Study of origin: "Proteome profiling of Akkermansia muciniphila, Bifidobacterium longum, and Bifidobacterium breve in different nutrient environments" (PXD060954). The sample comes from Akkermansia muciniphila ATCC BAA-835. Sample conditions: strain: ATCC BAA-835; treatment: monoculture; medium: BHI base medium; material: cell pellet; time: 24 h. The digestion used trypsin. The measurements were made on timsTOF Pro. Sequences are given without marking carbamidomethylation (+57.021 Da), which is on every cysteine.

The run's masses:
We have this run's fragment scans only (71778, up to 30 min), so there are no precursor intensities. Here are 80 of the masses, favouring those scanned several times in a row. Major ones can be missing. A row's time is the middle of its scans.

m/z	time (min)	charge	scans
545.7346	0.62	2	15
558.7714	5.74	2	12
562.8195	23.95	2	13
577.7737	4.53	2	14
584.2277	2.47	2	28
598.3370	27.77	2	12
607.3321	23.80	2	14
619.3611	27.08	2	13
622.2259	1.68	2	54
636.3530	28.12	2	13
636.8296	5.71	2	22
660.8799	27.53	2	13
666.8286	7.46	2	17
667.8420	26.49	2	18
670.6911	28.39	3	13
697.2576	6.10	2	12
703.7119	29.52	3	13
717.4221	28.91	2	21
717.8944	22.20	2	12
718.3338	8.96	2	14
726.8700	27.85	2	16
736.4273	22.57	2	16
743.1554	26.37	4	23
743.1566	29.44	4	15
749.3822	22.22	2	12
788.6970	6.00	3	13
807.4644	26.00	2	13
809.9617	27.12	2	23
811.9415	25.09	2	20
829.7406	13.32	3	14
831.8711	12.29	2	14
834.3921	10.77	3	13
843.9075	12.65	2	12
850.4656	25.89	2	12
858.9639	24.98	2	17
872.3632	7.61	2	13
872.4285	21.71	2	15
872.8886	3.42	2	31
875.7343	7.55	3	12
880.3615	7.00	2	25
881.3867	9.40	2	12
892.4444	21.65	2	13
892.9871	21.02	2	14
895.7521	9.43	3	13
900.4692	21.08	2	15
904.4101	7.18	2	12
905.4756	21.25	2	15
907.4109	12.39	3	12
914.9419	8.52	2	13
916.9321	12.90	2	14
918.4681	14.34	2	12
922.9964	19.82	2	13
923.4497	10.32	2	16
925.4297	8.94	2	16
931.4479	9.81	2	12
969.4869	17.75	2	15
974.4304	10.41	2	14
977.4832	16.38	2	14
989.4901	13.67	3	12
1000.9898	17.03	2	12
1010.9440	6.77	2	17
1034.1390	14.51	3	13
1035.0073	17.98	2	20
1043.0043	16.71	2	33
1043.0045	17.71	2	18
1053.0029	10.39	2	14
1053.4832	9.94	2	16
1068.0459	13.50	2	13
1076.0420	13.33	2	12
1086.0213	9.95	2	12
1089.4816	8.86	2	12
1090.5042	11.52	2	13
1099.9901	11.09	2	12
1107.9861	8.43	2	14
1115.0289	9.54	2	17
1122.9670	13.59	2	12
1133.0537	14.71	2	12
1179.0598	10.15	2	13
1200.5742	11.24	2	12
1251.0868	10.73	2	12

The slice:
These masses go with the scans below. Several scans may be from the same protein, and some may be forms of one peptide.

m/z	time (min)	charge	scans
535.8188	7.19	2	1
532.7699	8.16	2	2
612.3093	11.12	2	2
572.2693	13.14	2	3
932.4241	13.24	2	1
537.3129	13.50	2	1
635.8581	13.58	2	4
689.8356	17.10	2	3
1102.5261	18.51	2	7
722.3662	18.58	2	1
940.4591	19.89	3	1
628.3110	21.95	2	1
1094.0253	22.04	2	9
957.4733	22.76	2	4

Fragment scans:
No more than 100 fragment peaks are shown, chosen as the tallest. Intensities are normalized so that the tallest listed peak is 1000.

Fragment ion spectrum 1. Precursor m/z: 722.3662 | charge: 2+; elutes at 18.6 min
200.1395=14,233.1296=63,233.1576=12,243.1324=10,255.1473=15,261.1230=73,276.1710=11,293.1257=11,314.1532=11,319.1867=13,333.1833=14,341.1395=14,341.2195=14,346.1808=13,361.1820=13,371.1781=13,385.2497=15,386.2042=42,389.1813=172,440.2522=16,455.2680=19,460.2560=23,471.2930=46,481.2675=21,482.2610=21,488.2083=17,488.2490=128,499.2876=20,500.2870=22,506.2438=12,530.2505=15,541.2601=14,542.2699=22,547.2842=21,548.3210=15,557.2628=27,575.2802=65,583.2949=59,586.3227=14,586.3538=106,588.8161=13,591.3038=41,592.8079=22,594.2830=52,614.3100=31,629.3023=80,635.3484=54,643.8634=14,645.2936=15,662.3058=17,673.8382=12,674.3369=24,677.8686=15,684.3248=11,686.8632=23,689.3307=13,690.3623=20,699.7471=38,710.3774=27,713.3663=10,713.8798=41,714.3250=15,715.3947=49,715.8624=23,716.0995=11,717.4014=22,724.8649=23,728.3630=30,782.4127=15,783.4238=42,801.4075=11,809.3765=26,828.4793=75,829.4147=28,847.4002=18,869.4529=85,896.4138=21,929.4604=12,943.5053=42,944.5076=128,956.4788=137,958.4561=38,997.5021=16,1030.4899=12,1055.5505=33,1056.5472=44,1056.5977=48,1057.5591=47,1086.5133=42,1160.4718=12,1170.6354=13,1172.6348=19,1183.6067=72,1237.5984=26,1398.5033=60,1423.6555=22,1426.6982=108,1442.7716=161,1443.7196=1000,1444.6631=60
Fragment annotation: 1443.7196 is p, 389.1813 is b3, 956.4788 is y8, 488.2490 is b4, 869.4529 is y7, 261.1230 is b2, 1183.6067 is y10, 575.2802 is b5, 233.1296 is a2, 583.2949 is y10-H2O^2, 635.3484 is y5, 1055.5505 is y9, 557.2628 is b5-H2O, 809.3765 is b7, 460.2560 is a4, 896.4138 is b8, 547.2842 is a5, 662.3058 is b6, 385.2497 is y3, 548.3210 is y4, 255.1473 is y2-NH3, 645.2936 is b6-NH3, 782.4127 is y6, 361.1820 is a3, 673.8382 is y11^2, 713.3663 is p-H2O^2
Best hit: PYQVSSFSYLPR (99%)

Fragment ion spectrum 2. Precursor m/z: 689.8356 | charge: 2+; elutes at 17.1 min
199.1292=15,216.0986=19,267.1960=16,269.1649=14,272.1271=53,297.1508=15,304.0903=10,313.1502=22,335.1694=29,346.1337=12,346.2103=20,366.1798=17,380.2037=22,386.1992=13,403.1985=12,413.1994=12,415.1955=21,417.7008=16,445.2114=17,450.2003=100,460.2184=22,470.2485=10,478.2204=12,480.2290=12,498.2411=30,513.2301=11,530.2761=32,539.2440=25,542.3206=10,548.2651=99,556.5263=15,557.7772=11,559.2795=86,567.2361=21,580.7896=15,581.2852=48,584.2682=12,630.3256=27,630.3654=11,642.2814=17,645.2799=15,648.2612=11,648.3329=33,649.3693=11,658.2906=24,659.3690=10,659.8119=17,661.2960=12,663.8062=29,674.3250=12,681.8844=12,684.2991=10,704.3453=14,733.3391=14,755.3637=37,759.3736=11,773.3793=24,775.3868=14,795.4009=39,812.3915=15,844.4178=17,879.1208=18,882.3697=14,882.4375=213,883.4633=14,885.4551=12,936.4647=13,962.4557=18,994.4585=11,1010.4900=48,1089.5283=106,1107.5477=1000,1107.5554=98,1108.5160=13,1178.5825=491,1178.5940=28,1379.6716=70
Fragment annotation: 1107.5477 is y10, 1178.5825 is y11, 882.4375 is y8, 1089.5283 is y10-H2O, 450.2003 is y4, 272.1271 is b3, 1010.4900 is y9, 581.2852 is y11-NH3^2, 795.4009 is y7, 648.3329 is y6, 335.1694 is y3, 630.3256 is y6-H2O, 460.2184 is internal PQSF, 313.1502 is internal PQS, 567.2361 is b6-NH3, 346.2103 is internal FVV, 216.0986 is internal QS, 445.2114 is internal VVDM, 580.7896 is y11-H2O^2, 812.3915 is b8-H2O, 584.2682 is b6
Best hit: AEAPQSFVVDMGK (99%)

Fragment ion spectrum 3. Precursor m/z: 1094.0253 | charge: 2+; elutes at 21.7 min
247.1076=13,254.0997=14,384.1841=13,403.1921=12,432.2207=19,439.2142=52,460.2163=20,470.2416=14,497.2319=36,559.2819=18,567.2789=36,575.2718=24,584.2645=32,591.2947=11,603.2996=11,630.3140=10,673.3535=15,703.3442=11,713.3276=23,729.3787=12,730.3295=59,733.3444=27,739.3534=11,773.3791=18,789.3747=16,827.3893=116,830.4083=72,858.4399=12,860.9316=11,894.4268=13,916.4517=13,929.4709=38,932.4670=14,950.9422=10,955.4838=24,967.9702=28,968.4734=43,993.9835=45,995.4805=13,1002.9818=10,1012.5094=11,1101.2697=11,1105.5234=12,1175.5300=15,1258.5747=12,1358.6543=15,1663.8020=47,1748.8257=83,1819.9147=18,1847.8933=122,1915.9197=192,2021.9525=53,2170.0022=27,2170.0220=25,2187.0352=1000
Compared with scan 2, the neutral mass is about 808.38 Da heavier. Recurring here: scan 2's b6. Shifted by that mass: that scan's y4 to 1258.5747 (y11 here), y10 to 1915.9197 (y17 here).
Fragment annotation: 2187.0352 is p, 1915.9197 is y17, 1847.8933 is b17, 827.3893 is y7, 1748.8257 is b16, 830.4083 is b8, 730.3295 is y6, 2021.9525 is b19, 439.2142 is y4, 993.9835 is y18^2, 968.4734 is b18^2 13C, 929.4709 is b9, 497.2319 is b5, 567.2789 is y5, 584.2645 is b6, 967.9702 is b18^2, 955.4838 is y8, 713.3276 is b7-H2O, 460.2163 is internal PQSF, 559.2819 is internal PQSFV, 1175.5300 is b11, 995.4805 is y9-NH3, 384.1841 is internal APQS, 1258.5747 is y11, 1012.5094 is y9, 1002.9818 is b19-NH3^2
Best hit: AEAPQSFVVDMGKPYQVSSF (99%)

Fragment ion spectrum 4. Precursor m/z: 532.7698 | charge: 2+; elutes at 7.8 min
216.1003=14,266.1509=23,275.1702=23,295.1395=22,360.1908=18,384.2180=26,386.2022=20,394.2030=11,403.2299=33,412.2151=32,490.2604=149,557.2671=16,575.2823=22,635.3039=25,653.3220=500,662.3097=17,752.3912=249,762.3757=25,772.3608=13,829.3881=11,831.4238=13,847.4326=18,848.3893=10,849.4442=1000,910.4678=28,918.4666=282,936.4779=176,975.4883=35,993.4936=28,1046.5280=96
Fragment annotation: 849.4442 is y8, 653.3220 is y6, 918.4666 is y9-H2O, 752.3912 is y7, 936.4779 is y9, 490.2604 is y5, 975.4883 is y10-H2O, 403.2299 is y4, 412.2151 is b5, 993.4936 is y10, 635.3039 is y6-H2O, 275.1702 is y3, 575.2823 is b6, 295.1395 is b4-H2O, 386.2022 is y4-NH3, 360.1908 is internal PVY, 662.3097 is b7, 557.2671 is b6-H2O, 216.1003 is b3, 831.4238 is y8-H2O, 772.3608 is b8-H2O, 829.3881 is b9-H2O, 394.2030 is b5-H2O
Best hit: AGSPVYSQGAK (99%)

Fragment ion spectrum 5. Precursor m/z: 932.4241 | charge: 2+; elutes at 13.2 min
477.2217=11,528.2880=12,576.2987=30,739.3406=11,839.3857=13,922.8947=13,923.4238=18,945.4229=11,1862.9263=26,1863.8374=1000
Fragment annotation: 1863.8374 is p, 576.2987 is y6, 923.4238 is p-H2O^2, 477.2217 is y5
Best hit: TSGMTDKYQFEVSADGK (60%)

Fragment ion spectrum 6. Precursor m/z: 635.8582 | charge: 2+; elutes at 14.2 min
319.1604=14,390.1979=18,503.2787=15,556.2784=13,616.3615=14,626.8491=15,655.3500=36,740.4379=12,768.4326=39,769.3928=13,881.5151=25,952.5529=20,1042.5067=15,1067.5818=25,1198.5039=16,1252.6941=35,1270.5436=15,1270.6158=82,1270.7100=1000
Fragment annotation: 1270.7100 is p, 768.4326 is b7, 655.3500 is b6, 881.5151 is b8, 1067.5818 is b10, 952.5529 is b9, 390.1979 is y4, 503.2787 is y5, 626.8491 is p-H2O^2, 319.1604 is y3, 616.3615 is y6, 556.2784 is b5, 740.4379 is a7
Best hit: RGDNLVIIADGK (99%)

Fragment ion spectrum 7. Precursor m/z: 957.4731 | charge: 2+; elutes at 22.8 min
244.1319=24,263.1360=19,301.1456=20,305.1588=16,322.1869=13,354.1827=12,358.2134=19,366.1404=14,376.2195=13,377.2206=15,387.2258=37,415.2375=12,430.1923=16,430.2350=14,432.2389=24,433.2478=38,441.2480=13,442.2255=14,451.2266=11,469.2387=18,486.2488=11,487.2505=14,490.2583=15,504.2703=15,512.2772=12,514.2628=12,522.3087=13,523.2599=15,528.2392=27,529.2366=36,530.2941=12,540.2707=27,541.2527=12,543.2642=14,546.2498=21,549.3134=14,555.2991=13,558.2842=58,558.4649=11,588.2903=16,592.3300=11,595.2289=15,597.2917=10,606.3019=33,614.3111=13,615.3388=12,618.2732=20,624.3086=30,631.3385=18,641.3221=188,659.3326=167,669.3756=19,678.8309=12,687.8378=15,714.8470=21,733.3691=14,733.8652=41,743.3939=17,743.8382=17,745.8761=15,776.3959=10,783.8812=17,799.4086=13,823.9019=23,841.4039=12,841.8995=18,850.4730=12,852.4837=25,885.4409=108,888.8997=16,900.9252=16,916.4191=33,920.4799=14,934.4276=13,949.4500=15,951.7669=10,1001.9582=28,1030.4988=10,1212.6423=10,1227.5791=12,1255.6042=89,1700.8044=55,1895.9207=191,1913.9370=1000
Fragment annotation: 1913.9370 is p, 641.3221 is b7-H2O, 659.3326 is b7, 885.4409 is y7, 1255.6042 is y10, 558.2842 is b6, 916.4191 is b9, 540.2707 is b6-H2O, 669.3756 is y5, 469.2387 is b5-H2O, 631.3385 is a7, 841.8995 is y15-NH3^2, 305.1588 is y2-NH3, 900.9252 is y16^2, 487.2505 is b5, 522.3087 is y4, 322.1869 is y2, 841.4039 is y15-H2O^2, 530.2941 is a6, 541.2527 is b6-NH3, 678.8309 is y11^2, 1227.5791 is b12-H2O
Best hit: ITGSQATPCISEFSLFR (99%)

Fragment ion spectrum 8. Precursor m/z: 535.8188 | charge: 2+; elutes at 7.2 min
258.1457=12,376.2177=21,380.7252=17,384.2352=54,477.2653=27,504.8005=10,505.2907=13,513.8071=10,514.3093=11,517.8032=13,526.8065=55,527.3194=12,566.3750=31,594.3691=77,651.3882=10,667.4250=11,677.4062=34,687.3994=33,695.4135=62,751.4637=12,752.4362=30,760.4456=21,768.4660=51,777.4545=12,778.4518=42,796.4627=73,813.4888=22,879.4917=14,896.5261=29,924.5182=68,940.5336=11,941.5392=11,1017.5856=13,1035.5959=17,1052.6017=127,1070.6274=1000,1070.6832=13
Fragment annotation: 1070.6274 is p, 594.3691 is b5, 796.4627 is b7, 924.5182 is b8, 695.4135 is b6, 526.8065 is p-H2O^2, 384.2352 is b3, 768.4660 is a7, 778.4518 is b7-H2O, 677.4062 is b6-H2O, 687.3994 is y6, 566.3750 is a5, 896.5261 is a8, 477.2653 is y4, 376.2177 is y3, 258.1457 is y2-NH3, 667.4250 is a6
Best hit: LNRPITTQK (99%)

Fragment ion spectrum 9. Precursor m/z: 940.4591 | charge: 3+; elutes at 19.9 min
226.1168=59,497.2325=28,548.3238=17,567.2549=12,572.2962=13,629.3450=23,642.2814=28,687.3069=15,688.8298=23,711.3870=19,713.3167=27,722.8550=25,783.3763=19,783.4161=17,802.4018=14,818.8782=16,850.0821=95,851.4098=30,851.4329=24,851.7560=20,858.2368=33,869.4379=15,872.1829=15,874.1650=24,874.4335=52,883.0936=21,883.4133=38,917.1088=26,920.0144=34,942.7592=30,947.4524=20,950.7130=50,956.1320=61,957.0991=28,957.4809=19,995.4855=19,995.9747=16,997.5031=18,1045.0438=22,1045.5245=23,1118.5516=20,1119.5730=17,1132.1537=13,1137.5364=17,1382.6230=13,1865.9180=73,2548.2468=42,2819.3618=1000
Fragment annotation: 2819.3618 is p, 850.0821 is y22^3, 2548.2468 is b23, 497.2325 is b5, 713.3167 is b7-H2O, 851.4329 is y7-H2O, 688.8298 is b13^2, 1045.0438 is y18^2, 1118.5516 is y19^2, 995.4855 is y17^2, 548.3238 is y4, 818.8782 is b15^2, 869.4379 is y7
Best hit: AEAPQSFVVDM(ox)GKPYQVSSFSYLPR (90%)

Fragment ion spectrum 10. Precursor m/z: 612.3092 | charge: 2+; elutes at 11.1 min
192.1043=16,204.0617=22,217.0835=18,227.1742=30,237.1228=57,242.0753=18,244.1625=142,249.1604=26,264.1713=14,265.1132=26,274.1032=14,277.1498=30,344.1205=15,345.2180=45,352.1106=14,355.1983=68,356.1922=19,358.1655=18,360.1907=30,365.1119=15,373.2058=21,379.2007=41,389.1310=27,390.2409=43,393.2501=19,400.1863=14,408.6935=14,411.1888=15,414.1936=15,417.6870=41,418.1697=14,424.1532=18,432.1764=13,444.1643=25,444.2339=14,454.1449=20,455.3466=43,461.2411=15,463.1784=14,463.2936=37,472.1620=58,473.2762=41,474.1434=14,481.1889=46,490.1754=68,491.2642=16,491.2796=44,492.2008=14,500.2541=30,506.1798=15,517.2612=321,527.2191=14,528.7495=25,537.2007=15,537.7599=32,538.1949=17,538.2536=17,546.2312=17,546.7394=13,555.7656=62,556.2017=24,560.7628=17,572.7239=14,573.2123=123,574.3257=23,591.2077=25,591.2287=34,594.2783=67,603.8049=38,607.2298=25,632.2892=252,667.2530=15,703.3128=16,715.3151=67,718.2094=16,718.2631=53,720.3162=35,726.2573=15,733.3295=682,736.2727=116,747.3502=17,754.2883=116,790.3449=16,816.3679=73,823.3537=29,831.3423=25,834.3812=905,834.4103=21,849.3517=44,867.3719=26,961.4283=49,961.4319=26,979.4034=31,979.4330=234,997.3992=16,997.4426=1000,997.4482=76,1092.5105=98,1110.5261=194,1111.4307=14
Fragment annotation: 834.3812 is y8, 733.3295 is y7, 517.2612 is y5, 632.2892 is y6, 979.4330 is y9-H2O, 1110.5261 is y10, 244.1625 is y2, 1092.5105 is y10-H2O, 997.4482 is y9, 816.3679 is y8-H2O, 355.1983 is y3-H2O, 715.3151 is y7-H2O, 555.7656 is y10^2, 481.1889 is internal YTTD, 491.2796 is b4, 390.2409 is b3, 473.2762 is b4-H2O, 417.6870 is y8^2, 603.8049 is p-NH3^2, 227.1742 is b2, 389.1310 is internal DGSE, 574.3257 is b5-H2O, 373.2058 is y3, 358.1655 is y7-H2O^2, 408.6935 is y8-H2O^2, 274.1032 is internal TDG
Best hit: ILYTTDGSEPK (99%)

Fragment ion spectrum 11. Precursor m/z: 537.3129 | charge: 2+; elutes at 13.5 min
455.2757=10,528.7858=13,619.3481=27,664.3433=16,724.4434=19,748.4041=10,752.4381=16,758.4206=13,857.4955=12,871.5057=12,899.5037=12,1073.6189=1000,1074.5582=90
Fragment annotation: 1073.6189 is p, 619.3481 is y5, 724.4434 is a8, 752.4381 is b8, 758.4206 is y6-NH3, 857.4955 is y7-NH3, 899.5037 is b9, 455.2757 is b5
Best hit: AGAVRPSIFR (90%)

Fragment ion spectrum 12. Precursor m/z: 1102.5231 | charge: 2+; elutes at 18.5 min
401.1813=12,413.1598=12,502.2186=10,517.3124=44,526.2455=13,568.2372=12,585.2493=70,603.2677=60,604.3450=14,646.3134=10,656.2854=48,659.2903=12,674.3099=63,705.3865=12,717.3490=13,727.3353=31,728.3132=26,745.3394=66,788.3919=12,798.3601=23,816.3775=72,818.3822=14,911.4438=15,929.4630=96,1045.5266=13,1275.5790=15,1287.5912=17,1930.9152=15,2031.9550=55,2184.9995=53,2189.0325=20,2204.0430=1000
Fragment annotation: 2204.0430 is p, 929.4630 is b11, 816.3775 is b10, 745.3394 is b9, 674.3099 is b8, 603.2677 is b7, 2031.9550 is y20, 517.3124 is y4, 727.3353 is b9-H2O, 728.3132 is b9-NH3, 798.3601 is b10-H2O, 911.4438 is b11-H2O, 1275.5790 is y11, 1930.9152 is y19, 604.3450 is y5, 717.3490 is a9, 1045.5266 is y9, 705.3865 is y6, 646.3134 is a8
Best hit: TATSGNAAAAIDDNPETSWLAK (99%)

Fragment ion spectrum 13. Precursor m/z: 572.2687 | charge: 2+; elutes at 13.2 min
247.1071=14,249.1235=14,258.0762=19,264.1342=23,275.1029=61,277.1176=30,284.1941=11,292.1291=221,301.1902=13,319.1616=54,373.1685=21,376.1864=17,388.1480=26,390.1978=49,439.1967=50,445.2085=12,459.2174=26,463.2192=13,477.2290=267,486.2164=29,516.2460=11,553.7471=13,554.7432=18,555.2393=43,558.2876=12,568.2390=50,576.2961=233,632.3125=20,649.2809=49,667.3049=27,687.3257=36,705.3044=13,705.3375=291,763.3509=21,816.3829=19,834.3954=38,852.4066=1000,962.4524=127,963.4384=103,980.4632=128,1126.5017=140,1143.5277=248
Fragment annotation: 852.4066 is y8, 705.3375 is y7, 477.2290 is y5, 1143.5277 is p, 576.2961 is y6, 292.1291 is b2, 980.4632 is y9, 962.4524 is y9-H2O, 963.4384 is y9-NH3, 275.1029 is b2-NH3, 319.1616 is y3, 568.2390 is b4, 439.1967 is b3, 390.1978 is y4, 834.3954 is y8-H2O, 687.3257 is y7-H2O, 277.1176 is internal FE, 667.3049 is b5, 459.2174 is y5-H2O, 264.1342 is a2, 373.1685 is y4-NH3, 376.1864 is internal FEV, 249.1235 is internal FE-CO, 463.2192 is internal FEVS, 558.2876 is y6-H2O
Best hit: YQFEVSADGK (99%)

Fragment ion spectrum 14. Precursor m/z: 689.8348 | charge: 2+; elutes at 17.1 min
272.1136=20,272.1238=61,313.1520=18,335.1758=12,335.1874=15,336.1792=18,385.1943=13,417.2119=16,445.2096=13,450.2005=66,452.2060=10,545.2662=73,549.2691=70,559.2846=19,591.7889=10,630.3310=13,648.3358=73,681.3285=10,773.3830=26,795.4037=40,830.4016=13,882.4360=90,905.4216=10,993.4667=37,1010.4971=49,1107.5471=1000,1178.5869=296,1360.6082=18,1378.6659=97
Same precursor as scan 2 and at about the same time. Recurring here: scan 2's y3, y4, y6, y7, y8, y9, y10 and y11.
Fragment annotation: 1107.5471 is y10, 1178.5869 is y11, 1378.6659 is p, 882.4360 is y8, 545.2662 is y10-H2O^2, 648.3358 is y6, 549.2691 is y5, 450.2005 is y4, 272.1238 is b3, 1010.4971 is y9, 795.4037 is y7, 993.4667 is y9-NH3, 559.2846 is internal PQSFV, 313.1520 is internal PQS, 630.3310 is y6-H2O, 445.2096 is internal VVDM, 830.4016 is b8, 335.1758 is y3, 681.3285 is p-NH3^2
Best hit: AEAPQSFVVDMGK (99%)

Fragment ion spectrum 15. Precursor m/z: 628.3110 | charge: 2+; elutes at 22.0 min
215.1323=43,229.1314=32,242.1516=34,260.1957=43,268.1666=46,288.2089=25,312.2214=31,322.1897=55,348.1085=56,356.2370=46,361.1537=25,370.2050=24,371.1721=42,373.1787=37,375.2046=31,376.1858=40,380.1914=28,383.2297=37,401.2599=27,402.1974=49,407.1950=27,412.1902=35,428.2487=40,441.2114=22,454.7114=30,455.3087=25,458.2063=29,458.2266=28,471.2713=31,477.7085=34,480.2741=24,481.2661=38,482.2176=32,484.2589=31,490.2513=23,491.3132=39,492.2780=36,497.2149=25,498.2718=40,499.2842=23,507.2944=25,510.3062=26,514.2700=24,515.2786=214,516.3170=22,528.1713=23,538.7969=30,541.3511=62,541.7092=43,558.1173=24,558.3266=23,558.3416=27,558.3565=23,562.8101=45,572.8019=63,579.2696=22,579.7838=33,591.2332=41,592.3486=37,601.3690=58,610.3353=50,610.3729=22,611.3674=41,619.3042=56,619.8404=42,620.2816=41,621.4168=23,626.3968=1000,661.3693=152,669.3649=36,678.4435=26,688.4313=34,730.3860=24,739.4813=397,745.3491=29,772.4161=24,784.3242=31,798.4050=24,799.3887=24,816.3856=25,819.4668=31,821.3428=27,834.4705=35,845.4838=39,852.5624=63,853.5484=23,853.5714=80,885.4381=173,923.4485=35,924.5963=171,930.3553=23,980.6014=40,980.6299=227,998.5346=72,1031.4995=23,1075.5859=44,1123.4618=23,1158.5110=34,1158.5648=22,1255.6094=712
Relative to scan 7, this peptide measures about 658.32 Da lighter. Shared peaks include that scan's y2, y5 and y7.
Fragment annotation: 1255.6094 is p, 885.4381 is y7, 998.5346 is y8, 619.3042 is p-H2O^2, 322.1897 is y2, 371.1721 is b3, 669.3649 is y5, 579.7838 is y9^2, 458.2063 is b4, 821.3428 is b7, 798.4050 is y6, 1158.5648 is y9
Best hit: PCISEFSLFR (75%)

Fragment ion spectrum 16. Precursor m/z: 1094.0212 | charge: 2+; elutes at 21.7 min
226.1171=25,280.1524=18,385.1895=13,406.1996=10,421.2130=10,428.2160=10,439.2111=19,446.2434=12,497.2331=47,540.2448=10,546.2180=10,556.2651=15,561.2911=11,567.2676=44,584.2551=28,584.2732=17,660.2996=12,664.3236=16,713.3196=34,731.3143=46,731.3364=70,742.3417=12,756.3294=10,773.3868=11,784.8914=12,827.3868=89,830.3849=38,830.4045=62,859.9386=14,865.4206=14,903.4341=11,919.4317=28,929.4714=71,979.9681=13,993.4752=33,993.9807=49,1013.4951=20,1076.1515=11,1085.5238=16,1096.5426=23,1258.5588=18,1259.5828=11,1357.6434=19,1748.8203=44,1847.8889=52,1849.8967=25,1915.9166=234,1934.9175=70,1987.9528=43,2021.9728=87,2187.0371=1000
The same precursor as scan 3 and at about the same time. The peaks in common include that scan's b17, b19, y4, y5, y7, y11, y17 and y18^2.
Fragment annotation: 2187.0371 is p, 1915.9166 is y17, 827.3868 is y7, 2021.9728 is b19, 929.4714 is b9, 731.3364 is b7, 1934.9175 is b18, 830.4045 is b8, 1847.8889 is b17, 993.9807 is y18^2, 497.2331 is b5, 1748.8203 is b16, 567.2676 is y5, 713.3196 is b7-H2O, 226.1171 is internal PQ, 1357.6434 is y12, 439.2111 is y4, 1258.5588 is y11, 584.2732 is b6, 1085.5238 is p-NH3^2, 421.2130 is y4-H2O
Best hit: AEAPQSFVVDMGKPYQVSSF (99%)

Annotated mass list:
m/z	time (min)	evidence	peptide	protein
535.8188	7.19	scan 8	LNRPITTQK	alpha-L-fucosidase (B2UNB9)
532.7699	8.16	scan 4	AGSPVYSQGAK	alpha-L-fucosidase (B2UNB9)
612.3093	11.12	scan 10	ILYTTDGSEPK	alpha-L-fucosidase (B2UNB9)
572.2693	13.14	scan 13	YQFEVSADGK	alpha-L-fucosidase (B2UNB9)
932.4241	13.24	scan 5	TSGMTDKYQFEVSADGK (uncertain)	alpha-L-fucosidase (B2UNB9), if the peptide is right
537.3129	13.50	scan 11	AGAVRPSIFR	alpha-L-fucosidase (B2UNB9)
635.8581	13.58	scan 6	RGDNLVIIADGK	alpha-L-fucosidase (B2UNB9)
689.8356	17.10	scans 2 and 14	AEAPQSFVVDMGK	alpha-L-fucosidase (B2UNB9)
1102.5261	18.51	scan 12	TATSGNAAAAIDDNPETSWLAK	alpha-L-fucosidase (B2UNB9)
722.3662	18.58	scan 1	PYQVSSFSYLPR	alpha-L-fucosidase (B2UNB9)
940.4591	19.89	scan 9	AEAPQSFVVDM(ox)GKPYQVSSFSYLPR	alpha-L-fucosidase (B2UNB9)
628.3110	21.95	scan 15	PCISEFSLFR (uncertain)	alpha-L-fucosidase (B2UNB9), if the peptide is right
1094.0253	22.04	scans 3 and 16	AEAPQSFVVDMGKPYQVSSF	alpha-L-fucosidase (B2UNB9)
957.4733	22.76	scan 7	ITGSQATPCISEFSLFR	alpha-L-fucosidase (B2UNB9)

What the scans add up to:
- Scans 1, 2, 3, 4, 6, 7, 8, 9, 10, 11, 12, 13, 14 and 16: 12 peptides of alpha-L-fucosidase (Amuc_0392, B2UNB9). These scans cover residues 467-475, 480-496, 499-520, 523-544, 581-627 and 639-648 of its 709 residues. Scans 5 and 15 may belong here too.